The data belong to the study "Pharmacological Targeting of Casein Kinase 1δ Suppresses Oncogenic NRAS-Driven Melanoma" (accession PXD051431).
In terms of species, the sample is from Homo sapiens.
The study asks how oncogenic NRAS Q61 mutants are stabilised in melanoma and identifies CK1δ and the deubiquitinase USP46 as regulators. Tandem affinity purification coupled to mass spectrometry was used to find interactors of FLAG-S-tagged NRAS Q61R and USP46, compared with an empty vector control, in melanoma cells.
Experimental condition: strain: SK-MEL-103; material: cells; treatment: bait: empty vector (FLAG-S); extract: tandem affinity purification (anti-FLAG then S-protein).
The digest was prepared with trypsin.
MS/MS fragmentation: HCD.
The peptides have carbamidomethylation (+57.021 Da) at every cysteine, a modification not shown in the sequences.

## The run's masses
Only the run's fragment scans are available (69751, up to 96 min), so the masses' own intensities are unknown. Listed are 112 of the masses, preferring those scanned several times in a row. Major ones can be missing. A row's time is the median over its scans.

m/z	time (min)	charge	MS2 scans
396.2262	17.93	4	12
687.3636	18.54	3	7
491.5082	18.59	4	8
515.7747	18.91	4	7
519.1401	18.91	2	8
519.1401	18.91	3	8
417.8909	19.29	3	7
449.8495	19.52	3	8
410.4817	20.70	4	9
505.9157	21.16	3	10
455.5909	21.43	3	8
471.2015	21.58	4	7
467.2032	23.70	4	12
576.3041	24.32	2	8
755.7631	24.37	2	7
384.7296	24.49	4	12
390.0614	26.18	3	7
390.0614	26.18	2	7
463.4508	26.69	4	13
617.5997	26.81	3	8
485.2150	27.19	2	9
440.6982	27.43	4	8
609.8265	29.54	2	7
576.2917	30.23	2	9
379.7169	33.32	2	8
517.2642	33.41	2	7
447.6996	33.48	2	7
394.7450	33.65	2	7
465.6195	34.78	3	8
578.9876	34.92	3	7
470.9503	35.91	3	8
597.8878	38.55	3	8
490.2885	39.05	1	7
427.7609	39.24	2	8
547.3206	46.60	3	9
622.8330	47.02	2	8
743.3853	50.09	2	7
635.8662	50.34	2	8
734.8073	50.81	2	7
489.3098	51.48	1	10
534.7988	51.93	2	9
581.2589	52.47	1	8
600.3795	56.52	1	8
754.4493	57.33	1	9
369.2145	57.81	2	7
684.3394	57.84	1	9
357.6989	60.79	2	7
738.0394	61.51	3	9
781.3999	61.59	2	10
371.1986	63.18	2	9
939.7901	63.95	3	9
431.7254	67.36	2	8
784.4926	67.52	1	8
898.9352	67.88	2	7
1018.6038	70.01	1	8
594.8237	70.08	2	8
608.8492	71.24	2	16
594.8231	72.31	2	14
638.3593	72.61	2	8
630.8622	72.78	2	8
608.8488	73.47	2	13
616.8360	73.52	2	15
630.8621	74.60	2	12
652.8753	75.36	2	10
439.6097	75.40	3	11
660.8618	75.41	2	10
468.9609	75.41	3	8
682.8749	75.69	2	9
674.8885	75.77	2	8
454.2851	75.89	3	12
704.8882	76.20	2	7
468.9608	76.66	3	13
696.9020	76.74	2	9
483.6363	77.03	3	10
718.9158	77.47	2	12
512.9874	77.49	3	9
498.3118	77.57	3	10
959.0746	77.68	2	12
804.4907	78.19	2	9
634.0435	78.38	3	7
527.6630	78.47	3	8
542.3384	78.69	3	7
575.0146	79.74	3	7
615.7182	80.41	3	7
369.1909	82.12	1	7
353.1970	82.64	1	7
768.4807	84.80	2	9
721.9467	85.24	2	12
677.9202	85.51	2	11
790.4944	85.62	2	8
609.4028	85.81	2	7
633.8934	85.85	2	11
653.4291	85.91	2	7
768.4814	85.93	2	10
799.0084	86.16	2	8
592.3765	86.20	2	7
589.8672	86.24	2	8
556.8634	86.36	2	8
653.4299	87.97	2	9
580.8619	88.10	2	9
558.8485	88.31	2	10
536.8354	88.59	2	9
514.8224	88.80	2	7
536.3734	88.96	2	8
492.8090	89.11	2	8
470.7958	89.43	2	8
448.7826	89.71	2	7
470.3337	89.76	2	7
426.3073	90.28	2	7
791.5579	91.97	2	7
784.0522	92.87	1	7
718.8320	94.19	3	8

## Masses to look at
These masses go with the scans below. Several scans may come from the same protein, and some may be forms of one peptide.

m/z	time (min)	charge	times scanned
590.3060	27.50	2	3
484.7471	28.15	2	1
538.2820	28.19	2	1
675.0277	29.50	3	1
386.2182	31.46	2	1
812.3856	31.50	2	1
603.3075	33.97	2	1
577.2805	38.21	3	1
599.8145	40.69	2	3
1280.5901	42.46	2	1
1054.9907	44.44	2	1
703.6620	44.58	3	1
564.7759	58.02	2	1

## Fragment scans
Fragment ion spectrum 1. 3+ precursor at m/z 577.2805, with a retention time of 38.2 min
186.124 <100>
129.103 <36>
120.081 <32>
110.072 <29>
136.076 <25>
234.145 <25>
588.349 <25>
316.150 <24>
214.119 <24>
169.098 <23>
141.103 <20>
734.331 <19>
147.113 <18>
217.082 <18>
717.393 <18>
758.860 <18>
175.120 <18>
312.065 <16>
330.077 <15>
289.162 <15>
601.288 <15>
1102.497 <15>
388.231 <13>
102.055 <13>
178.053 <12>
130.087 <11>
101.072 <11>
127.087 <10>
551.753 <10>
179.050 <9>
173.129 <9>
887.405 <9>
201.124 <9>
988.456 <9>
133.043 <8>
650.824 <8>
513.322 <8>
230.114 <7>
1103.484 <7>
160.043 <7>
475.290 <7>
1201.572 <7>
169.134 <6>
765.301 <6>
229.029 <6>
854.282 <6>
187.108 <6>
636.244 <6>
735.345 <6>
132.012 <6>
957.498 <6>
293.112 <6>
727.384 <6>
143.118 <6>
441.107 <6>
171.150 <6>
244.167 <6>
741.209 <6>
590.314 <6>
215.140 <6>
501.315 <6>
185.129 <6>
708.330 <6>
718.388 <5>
Proposed sequence: NVTDVVNTCHDAGISK
Estimated confidence: 0.99
Protein: RNA-splicing ligase RtcB homolog (RTCB, Q9Y3I0)
Ion assignments:
110.072,imm(H)
129.103,y1-H2O
130.087,y1-NH3
133.043,imm(C(cam))
147.113,y1
186.124,a2
214.119,b2
234.145,y2
316.150,internal-VTD
475.290,y5
551.753,y10²⁺
590.314,y6
601.288,y11²⁺
650.824,y12²⁺
708.330,y13²⁺
758.860,y14²⁺
887.405,y8
988.456,y9
1102.497,y10
1201.572,y11

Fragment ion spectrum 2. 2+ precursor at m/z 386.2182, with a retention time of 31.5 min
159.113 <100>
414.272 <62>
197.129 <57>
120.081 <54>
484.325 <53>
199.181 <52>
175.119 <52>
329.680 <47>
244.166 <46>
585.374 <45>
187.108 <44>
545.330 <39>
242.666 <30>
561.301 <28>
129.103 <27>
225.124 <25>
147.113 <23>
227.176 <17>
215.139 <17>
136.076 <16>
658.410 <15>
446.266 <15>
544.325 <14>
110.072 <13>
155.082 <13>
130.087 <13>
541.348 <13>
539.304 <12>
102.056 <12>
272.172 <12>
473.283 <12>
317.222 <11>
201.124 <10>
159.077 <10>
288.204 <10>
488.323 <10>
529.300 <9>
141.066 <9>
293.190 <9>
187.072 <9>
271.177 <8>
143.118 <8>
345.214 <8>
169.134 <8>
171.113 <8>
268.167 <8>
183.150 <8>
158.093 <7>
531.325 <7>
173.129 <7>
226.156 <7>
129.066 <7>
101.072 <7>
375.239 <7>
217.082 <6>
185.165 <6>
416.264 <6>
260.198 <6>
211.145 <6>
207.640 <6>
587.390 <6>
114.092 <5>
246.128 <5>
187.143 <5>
Proposed sequence: PGLEDLK
Estimated confidence: 0.35
Runners-up: IEDLPGK (0.20)
Another sequence also explains some of the peaks.
Ion assignments, taking the likeliest candidate:
102.056,imm(E)
129.103,y1-H2O
130.087,y1-NH3
147.113,y1
155.082,b2
260.198,y2
268.167,b3

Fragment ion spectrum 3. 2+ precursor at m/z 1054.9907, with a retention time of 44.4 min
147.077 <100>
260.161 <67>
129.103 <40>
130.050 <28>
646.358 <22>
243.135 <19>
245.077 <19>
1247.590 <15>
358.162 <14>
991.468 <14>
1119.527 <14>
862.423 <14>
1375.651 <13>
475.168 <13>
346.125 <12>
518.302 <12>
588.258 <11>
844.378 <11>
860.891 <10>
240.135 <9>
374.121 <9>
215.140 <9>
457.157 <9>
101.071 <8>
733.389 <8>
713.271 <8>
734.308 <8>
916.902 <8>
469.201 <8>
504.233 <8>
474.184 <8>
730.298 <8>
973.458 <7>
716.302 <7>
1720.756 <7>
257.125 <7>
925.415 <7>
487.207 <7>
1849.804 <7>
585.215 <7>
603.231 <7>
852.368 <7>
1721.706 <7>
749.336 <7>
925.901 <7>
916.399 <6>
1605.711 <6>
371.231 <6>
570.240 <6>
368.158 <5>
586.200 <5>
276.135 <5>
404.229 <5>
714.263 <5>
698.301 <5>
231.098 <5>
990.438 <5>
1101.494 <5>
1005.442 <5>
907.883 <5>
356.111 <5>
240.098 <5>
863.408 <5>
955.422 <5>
Proposed sequence: IEKFQSEEQQQTEDELQ
Estimated confidence: 0.99
Protein: Beta-casein (CSN2, P02666, Bos taurus), a common contaminant
Ion assignments:
101.071,imm(Q)
130.050,y1-NH3
147.077,y1
215.140,a2
231.098,internal-TE
243.135,b2
245.077,internal-ED
257.125,internal-QQ
260.161,y2
276.135,internal-FQ
346.125,internal-SEE
356.111,internal-EDE-H2O
358.162,internal-DEL
371.231,b3
374.121,internal-EDE
404.229,internal-KFQ
474.184,internal-QSEE
475.168,internal-TEDE
487.207,y4-NH3
504.233,y4
518.302,b4
646.358,b5
716.302,y6-H2O
733.389,b6
734.308,y6
844.378,y7-H2O
852.368,b14-NH3²⁺
860.891,b14²⁺
862.423,b7
916.399,b15-H2O²⁺
916.902,b15-NH3²⁺
925.415,b15²⁺
973.458,b8-H2O
990.438,y8
991.468,b8
1119.527,b9
1247.590,b10
1375.651,b11
1605.711,b13
1720.756,b14
1721.706,y14-NH3
1849.804,b15

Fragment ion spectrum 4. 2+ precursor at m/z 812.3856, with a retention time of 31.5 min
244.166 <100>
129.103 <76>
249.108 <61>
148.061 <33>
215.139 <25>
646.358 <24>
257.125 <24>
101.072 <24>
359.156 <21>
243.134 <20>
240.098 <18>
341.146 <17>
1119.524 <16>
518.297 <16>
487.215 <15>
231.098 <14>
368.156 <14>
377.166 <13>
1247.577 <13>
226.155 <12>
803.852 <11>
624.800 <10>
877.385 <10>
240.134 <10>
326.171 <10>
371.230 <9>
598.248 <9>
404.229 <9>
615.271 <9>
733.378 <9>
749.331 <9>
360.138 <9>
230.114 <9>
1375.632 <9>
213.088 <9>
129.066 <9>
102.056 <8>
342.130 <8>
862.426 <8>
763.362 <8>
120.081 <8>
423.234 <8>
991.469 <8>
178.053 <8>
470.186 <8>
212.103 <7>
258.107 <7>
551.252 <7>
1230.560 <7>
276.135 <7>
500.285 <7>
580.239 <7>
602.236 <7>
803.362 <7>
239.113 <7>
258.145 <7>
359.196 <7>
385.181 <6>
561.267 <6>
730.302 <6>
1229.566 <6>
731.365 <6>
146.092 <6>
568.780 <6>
Compared with scan 3, the neutral mass is about 485.21 Da lighter. Shared peaks include that scan's b4, b5, b6, b7, b8, b9, b10 and b11.
Proposed sequence: IEKFQSEEQQQTE
Estimated confidence: 0.99
Protein: Beta-casein (CSN2, P02666, Bos taurus), a common contaminant
Ion assignments:
101.072,imm(Q)
102.056,imm(E)
120.081,imm(F)
148.061,y1
212.103,internal-QT-H2O
215.139,a2
230.114,internal-QT
231.098,y2-H2O
240.098,internal-EQ-H2O
240.134,internal-EK-H2O
243.134,b2
249.108,y2
257.125,internal-QQ
258.107,internal-EQ
258.145,internal-EK
276.135,internal-FQ
359.156,y3-H2O
360.138,y3-NH3
371.230,b3
377.166,y3
385.181,internal-QQQ
404.229,internal-KFQ
487.215,y4-H2O
500.285,b4-H2O
518.297,b4
615.271,y5-H2O
646.358,b5
733.378,b6
803.362,precursor-H2O²⁺
803.852,precursor-NH3²⁺
862.426,b7
991.469,b8
1119.524,b9
1229.566,b10-H2O
1230.560,b10-NH3
1247.577,b10
1375.632,b11

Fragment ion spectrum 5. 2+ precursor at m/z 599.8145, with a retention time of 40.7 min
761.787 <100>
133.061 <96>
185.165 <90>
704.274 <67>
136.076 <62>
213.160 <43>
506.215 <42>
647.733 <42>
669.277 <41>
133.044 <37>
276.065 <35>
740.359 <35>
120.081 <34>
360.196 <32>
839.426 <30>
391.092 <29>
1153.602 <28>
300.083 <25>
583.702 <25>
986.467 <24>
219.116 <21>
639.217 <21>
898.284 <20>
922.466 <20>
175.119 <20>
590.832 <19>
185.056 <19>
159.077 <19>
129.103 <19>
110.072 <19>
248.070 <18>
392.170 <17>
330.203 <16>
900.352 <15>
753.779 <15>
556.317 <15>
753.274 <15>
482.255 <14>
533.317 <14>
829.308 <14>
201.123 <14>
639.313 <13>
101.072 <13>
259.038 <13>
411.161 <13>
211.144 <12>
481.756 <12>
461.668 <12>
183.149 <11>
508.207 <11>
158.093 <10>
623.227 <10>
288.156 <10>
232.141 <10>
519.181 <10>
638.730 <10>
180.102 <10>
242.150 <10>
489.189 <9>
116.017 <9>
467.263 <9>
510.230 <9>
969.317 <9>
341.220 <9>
Proposed sequence: VIM[Oxidation]VTGDHPIT
Estimated confidence: 0.99
Protein: Sodium/potassium-transporting ATPase subunit alpha-1 (ATP1A1, P05023) (or a close relative)
Ion assignments:
110.072,imm(H)
185.165,a2
213.160,b2
330.203,y3
360.196,b3
411.161,internal-TGDH
467.263,y4
639.313,y6
740.359,y7
839.426,y8
922.466,y9-CH4SO
986.467,y9

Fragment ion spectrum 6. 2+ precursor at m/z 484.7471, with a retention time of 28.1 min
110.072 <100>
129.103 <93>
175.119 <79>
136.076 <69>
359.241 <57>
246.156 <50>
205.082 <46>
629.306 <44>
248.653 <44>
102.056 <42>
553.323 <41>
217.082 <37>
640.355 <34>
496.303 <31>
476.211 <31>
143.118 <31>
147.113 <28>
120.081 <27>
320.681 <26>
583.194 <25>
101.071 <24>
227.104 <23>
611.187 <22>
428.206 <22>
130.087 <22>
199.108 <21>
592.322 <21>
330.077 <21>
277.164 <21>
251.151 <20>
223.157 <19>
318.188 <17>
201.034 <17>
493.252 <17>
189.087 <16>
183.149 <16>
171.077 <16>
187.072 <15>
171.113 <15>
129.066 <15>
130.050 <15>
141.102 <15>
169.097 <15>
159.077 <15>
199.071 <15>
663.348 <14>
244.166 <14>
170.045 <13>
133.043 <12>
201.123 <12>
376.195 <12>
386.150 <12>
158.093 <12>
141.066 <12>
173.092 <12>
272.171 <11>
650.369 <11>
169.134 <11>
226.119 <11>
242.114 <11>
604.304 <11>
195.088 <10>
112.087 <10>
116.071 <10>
Proposed sequence: GLGHQVATDA
Estimated confidence: 0.90
Protein: RNA-splicing ligase RtcB homolog (RTCB, Q9Y3I0)
Ion assignments:
101.071,imm(Q)
110.072,imm(H)
143.118,a2
171.113,b2
187.072,y2-H2O
205.082,y2
493.252,b5
592.322,b6

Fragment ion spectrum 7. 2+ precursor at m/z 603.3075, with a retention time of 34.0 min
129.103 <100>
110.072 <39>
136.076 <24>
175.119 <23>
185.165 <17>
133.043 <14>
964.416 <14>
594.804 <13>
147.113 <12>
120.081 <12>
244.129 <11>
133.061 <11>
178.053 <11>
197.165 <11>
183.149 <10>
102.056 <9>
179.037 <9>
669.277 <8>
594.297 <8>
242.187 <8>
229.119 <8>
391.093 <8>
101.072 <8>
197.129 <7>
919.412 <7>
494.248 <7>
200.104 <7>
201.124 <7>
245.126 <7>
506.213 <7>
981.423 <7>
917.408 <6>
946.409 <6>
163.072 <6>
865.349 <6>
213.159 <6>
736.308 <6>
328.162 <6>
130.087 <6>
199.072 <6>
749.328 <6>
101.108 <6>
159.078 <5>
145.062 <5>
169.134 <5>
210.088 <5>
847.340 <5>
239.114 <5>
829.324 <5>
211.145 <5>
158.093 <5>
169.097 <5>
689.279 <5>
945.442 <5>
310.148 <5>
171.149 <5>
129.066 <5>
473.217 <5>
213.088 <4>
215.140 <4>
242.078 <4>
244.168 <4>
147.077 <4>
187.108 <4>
Proposed sequence: KIVEFTCHTA
Estimated confidence: 0.80
Protein: Sodium/potassium-transporting ATPase subunit alpha-1 (ATP1A1, P05023), if the peptide is right
Ion assignments:
101.108,a1
102.056,imm(E)
110.072,imm(H)
120.081,imm(F)
133.043,imm(C(cam))
242.187,b2
310.148,y3-H2O
328.162,y3
594.297,precursor-H2O²⁺
736.308,y6
847.340,y7-H2O
865.349,y7
946.409,y8-H2O
964.416,y8

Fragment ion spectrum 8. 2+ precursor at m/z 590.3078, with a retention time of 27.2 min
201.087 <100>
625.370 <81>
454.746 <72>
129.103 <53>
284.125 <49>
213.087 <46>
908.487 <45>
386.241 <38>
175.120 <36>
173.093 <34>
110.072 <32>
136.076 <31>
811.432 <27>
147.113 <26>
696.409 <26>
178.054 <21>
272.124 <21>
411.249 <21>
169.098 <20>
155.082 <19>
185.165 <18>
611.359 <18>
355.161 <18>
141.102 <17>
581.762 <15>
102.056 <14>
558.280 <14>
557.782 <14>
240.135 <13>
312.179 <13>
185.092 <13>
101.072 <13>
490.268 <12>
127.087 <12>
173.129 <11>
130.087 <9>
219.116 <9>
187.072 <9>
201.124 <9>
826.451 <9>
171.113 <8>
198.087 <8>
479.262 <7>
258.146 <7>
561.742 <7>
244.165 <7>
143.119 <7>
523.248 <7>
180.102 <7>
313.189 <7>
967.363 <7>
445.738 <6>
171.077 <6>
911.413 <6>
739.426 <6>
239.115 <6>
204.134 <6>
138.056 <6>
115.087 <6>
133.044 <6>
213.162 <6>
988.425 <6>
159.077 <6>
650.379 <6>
Proposed sequence: unknown

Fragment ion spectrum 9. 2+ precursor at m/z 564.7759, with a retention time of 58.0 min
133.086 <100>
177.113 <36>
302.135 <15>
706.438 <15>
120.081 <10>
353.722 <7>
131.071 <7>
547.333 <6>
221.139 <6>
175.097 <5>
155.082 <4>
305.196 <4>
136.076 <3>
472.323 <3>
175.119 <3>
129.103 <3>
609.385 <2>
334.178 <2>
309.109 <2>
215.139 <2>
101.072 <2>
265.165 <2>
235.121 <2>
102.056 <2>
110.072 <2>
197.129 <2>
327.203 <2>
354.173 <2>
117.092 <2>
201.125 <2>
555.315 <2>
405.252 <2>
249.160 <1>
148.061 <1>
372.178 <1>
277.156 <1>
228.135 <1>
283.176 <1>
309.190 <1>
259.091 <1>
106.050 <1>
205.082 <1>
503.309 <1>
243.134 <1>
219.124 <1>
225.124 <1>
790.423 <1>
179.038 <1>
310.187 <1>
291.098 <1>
Proposed sequence: ELEELNVPGE
Estimated confidence: 0.55
Protein: Beta-casein (CSN2, P02666, Bos taurus), a common contaminant, if the peptide is right
Ion assignments:
102.056,a1
148.061,y1
205.082,y2
215.139,a2
225.124,b2-H2O
243.134,b2
302.135,y3
372.178,b3

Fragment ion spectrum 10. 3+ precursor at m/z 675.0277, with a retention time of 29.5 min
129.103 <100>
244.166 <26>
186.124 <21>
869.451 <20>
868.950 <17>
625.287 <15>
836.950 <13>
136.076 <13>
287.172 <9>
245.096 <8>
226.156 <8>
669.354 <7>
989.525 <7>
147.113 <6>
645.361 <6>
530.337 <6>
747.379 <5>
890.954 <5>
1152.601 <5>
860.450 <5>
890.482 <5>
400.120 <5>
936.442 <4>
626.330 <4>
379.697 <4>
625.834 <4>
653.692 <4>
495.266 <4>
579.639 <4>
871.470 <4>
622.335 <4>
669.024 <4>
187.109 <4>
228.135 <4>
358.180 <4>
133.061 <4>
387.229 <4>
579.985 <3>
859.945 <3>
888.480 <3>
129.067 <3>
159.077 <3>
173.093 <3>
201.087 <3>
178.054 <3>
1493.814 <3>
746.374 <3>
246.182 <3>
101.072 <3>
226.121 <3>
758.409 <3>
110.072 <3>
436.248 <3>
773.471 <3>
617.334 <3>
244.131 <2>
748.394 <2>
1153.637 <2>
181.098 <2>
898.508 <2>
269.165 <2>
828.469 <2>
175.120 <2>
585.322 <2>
Proposed sequence: TGKPM[Oxidation]INLYTDKDTGKPK
Estimated confidence: 0.99
Protein: TATA-binding protein-associated factor 2N (TAF15, Q92804)
Ion assignments:
129.103,y1-H2O
136.076,imm(Y)
147.113,y1
159.077,b2
226.156,y2-H2O
244.166,y2
269.165,b3-H2O
287.172,b3
358.180,internal-PM[Oxidation]I
379.697,b7²⁺
387.229,y7²⁺
436.248,b8²⁺
495.266,y9²⁺
530.337,y5
579.639,y15³⁺
622.335,y16³⁺
626.330,b6-H2O
645.361,y6
653.692,precursor-CH4SO³⁺
669.024,precursor-H2O³⁺
669.354,precursor-NH3³⁺
747.379,b13²⁺
836.950,y15-CH4SO²⁺
859.945,y15-H2O²⁺
860.450,y15-NH3²⁺
868.950,y15²⁺
869.451,y15²⁺ 13C
871.470,b8
888.480,y8
989.525,y9
1152.601,y10

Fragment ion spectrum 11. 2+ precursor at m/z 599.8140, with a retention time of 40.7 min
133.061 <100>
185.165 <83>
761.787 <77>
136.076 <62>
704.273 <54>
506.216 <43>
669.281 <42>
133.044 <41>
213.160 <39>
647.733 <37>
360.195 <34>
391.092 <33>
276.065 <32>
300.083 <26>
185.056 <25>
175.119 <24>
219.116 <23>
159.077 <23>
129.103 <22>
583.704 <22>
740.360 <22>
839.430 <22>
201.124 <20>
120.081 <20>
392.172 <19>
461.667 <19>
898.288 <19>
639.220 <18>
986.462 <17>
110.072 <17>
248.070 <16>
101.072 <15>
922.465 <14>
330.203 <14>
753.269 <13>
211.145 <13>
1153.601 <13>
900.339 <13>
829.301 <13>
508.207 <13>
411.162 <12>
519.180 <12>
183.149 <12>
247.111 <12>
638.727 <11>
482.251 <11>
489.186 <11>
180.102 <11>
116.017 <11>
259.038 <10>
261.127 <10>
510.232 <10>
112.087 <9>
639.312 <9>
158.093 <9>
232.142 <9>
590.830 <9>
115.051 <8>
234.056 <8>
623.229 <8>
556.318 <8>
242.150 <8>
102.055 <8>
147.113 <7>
Same precursor as scan 5 and at about the same time. Shared peaks include that scan's b2, b3, y3, y6, y7, y8 and y9.
Proposed sequence: VIM[Oxidation]VTGDHPIT
Estimated confidence: 0.80
Protein: Sodium/potassium-transporting ATPase subunit alpha-1 (ATP1A1, P05023) (or a close relative), if the peptide is right
Ion assignments:
102.055,y1-H2O
110.072,imm(H)
185.165,a2
213.160,b2
330.203,y3
360.195,b3
639.312,y6
740.360,y7
839.430,y8
922.465,y9-CH4SO
986.462,y9

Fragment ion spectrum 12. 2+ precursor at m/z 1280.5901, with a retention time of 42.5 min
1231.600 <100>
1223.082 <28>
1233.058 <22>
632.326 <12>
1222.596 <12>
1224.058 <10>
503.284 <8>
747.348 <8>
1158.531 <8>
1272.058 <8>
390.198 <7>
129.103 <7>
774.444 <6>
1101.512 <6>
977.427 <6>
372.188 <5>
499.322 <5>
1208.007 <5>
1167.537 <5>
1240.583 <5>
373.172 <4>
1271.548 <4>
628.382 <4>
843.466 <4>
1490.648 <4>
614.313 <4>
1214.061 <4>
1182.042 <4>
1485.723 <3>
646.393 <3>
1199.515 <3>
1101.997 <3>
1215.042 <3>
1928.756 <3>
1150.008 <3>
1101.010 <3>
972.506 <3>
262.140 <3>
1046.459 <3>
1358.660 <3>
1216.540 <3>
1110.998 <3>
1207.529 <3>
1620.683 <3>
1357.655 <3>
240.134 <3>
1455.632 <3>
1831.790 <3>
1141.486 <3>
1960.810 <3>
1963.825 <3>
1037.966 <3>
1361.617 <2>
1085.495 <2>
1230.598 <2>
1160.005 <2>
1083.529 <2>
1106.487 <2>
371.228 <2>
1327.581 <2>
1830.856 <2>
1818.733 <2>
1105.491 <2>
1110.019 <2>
Proposed sequence: KIEKFQS[Phospho]EEQQQTEDELQDK
Estimated confidence: 0.98
Protein: Beta-casein (CSN2, P02666, Bos taurus), a common contaminant
Ion assignments:
129.103,y1-H2O
262.140,y2
371.228,b3
372.188,y3-H2O
373.172,y3-NH3
390.198,y3
499.322,b4
503.284,y4
614.313,y5-H2O
628.382,b5-H2O
632.326,y5
646.393,b5
747.348,y6
774.444,b6
843.466,b7-H3PO4
972.506,b8-H3PO4
977.427,y8
1046.459,y17-H3PO4²⁺
1101.010,b18-H3PO4²⁺
1101.512,b18-H3PO4²⁺ 13C
1105.491,y9
1106.487,y9 13C
1110.998,y18-H3PO4²⁺
1141.486,b18-NH3²⁺
1150.008,b18²⁺
1158.531,b19-H3PO4²⁺
1160.005,y18²⁺
1167.537,y19-H3PO4²⁺
1199.515,b9
1207.529,b19²⁺
1208.007,y19-NH3²⁺
1216.540,y19²⁺
1231.600,precursor-H3PO4²⁺
1271.548,precursor-H2O²⁺
1272.058,precursor-NH3²⁺
1327.581,b10
1357.655,b11-H3PO4
1358.660,b11-H3PO4 13C
1361.617,y11
1455.632,b11
1485.723,b12-H3PO4
1490.648,y12
1830.856,b15-H3PO4
1963.825,y16-H3PO4

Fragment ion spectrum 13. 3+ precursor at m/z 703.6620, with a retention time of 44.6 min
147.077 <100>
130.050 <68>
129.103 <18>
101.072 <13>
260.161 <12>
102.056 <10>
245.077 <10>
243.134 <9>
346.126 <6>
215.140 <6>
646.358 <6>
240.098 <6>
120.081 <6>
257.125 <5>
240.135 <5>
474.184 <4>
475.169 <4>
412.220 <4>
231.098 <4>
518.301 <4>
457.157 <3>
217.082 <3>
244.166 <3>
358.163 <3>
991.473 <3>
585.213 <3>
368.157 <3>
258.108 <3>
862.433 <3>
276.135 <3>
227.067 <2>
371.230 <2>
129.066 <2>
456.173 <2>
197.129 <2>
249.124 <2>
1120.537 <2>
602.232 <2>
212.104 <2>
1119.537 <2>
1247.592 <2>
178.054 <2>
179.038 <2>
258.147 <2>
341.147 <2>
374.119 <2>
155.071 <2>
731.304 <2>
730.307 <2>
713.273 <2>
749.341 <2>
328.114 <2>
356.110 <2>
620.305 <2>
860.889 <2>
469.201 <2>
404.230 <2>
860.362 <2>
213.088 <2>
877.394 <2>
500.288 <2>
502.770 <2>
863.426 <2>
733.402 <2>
The same neutral mass as scan 3, at another charge and at about the same time. Recurring here: that scan's b5, b7, b8, b9, b10, b14²⁺, y1 and y2.
Proposed sequence: IEKFQSEEQQQTEDELQ
Estimated confidence: 0.99
Protein: Beta-casein (CSN2, P02666, Bos taurus), a common contaminant
Ion assignments:
101.072,imm(Q)
102.056,imm(E)
120.081,imm(F)
129.066,y1-H2O
130.050,y1-NH3
147.077,y1
213.088,internal-TE-H2O
215.140,a2
217.082,internal-SE
227.067,internal-ED-H2O
231.098,internal-TE
240.098,internal-EQ-H2O
240.135,internal-EK-H2O
243.134,b2
245.077,internal-ED
257.125,internal-QQ
258.108,internal-EQ
258.147,internal-EK
260.161,y2
276.135,internal-FQ
328.114,internal-SEE-H2O
346.126,internal-SEE
356.110,internal-EDE-H2O
358.163,internal-DEL
371.230,b3
374.119,internal-EDE
404.230,internal-KFQ
474.184,internal-QSEE
475.169,internal-TEDE
500.288,b4-H2O
518.301,b4
646.358,b5
860.889,b14²⁺
862.433,b7
991.473,b8
1119.537,b9
1120.537,b9 13C
1247.592,b10

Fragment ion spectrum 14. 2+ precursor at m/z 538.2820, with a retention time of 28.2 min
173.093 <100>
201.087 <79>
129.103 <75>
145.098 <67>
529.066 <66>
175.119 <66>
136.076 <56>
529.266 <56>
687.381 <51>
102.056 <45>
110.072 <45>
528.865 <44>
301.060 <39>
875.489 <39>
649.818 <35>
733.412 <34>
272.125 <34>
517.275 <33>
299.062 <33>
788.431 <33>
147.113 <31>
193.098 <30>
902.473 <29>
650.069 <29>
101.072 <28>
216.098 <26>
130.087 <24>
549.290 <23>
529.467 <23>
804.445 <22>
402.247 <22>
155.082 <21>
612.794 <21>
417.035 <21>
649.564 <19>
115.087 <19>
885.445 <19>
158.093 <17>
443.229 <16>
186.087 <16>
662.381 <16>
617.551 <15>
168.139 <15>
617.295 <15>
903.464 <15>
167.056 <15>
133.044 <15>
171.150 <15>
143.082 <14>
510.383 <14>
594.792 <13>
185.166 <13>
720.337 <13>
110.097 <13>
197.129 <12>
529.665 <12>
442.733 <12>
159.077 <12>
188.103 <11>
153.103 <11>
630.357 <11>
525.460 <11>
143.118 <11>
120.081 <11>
Proposed sequence: AEAAALTETAK
Estimated confidence: 0.90
Protein: ATP-binding cassette sub-family C member 4 (ABCC4, O15439)
Ion assignments:
102.056,imm(E)
129.103,y1-H2O
130.087,y1-NH3
147.113,y1
173.093,a2
201.087,b2
272.125,b3
549.290,y5
662.381,y6
733.412,y7
804.445,y8
875.489,y9

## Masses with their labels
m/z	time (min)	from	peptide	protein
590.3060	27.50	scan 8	not assigned	-
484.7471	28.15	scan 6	GLGHQVATDA	RTCB
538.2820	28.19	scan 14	AEAAALTETAK	ABCC4
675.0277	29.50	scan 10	TGKPM[Oxidation]INLYTDKDTGKPK	TAF15
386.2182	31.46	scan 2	PGLEDLK (only a guess)	-
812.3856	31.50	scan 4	IEKFQSEEQQQTE	CSN2 of Bos taurus, a contaminant
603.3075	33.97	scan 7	KIVEFTCHTA (uncertain)	ATP1A1, if the peptide is right
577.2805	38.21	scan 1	NVTDVVNTCHDAGISK	RTCB
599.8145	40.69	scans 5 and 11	VIM[Oxidation]VTGDHPIT	ATP1A1 (or a close relative)
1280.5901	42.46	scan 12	KIEKFQS[Phospho]EEQQQTEDELQDK	CSN2 of Bos taurus, a contaminant
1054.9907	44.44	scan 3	IEKFQSEEQQQTEDELQ	CSN2 of Bos taurus, a contaminant
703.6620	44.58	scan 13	IEKFQSEEQQQTEDELQ	CSN2 of Bos taurus, a contaminant
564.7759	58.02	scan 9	ELEELNVPGE (uncertain)	CSN2 of Bos taurus, a contaminant, if the peptide is right

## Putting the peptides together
- Scans 1 and 6: 2 peptides of RNA-splicing ligase RtcB homolog (RTCB, Q9Y3I0). These scans cover residues 264-273 and 477-492 of its 505 residues.
- Scans 3, 4, 12 and 13: 3 peptides of Beta-casein (CSN2, P02666, Bos taurus), a common contaminant. These scans cover residues 44-63 of its 224 residues. Scan 9 may belong here too.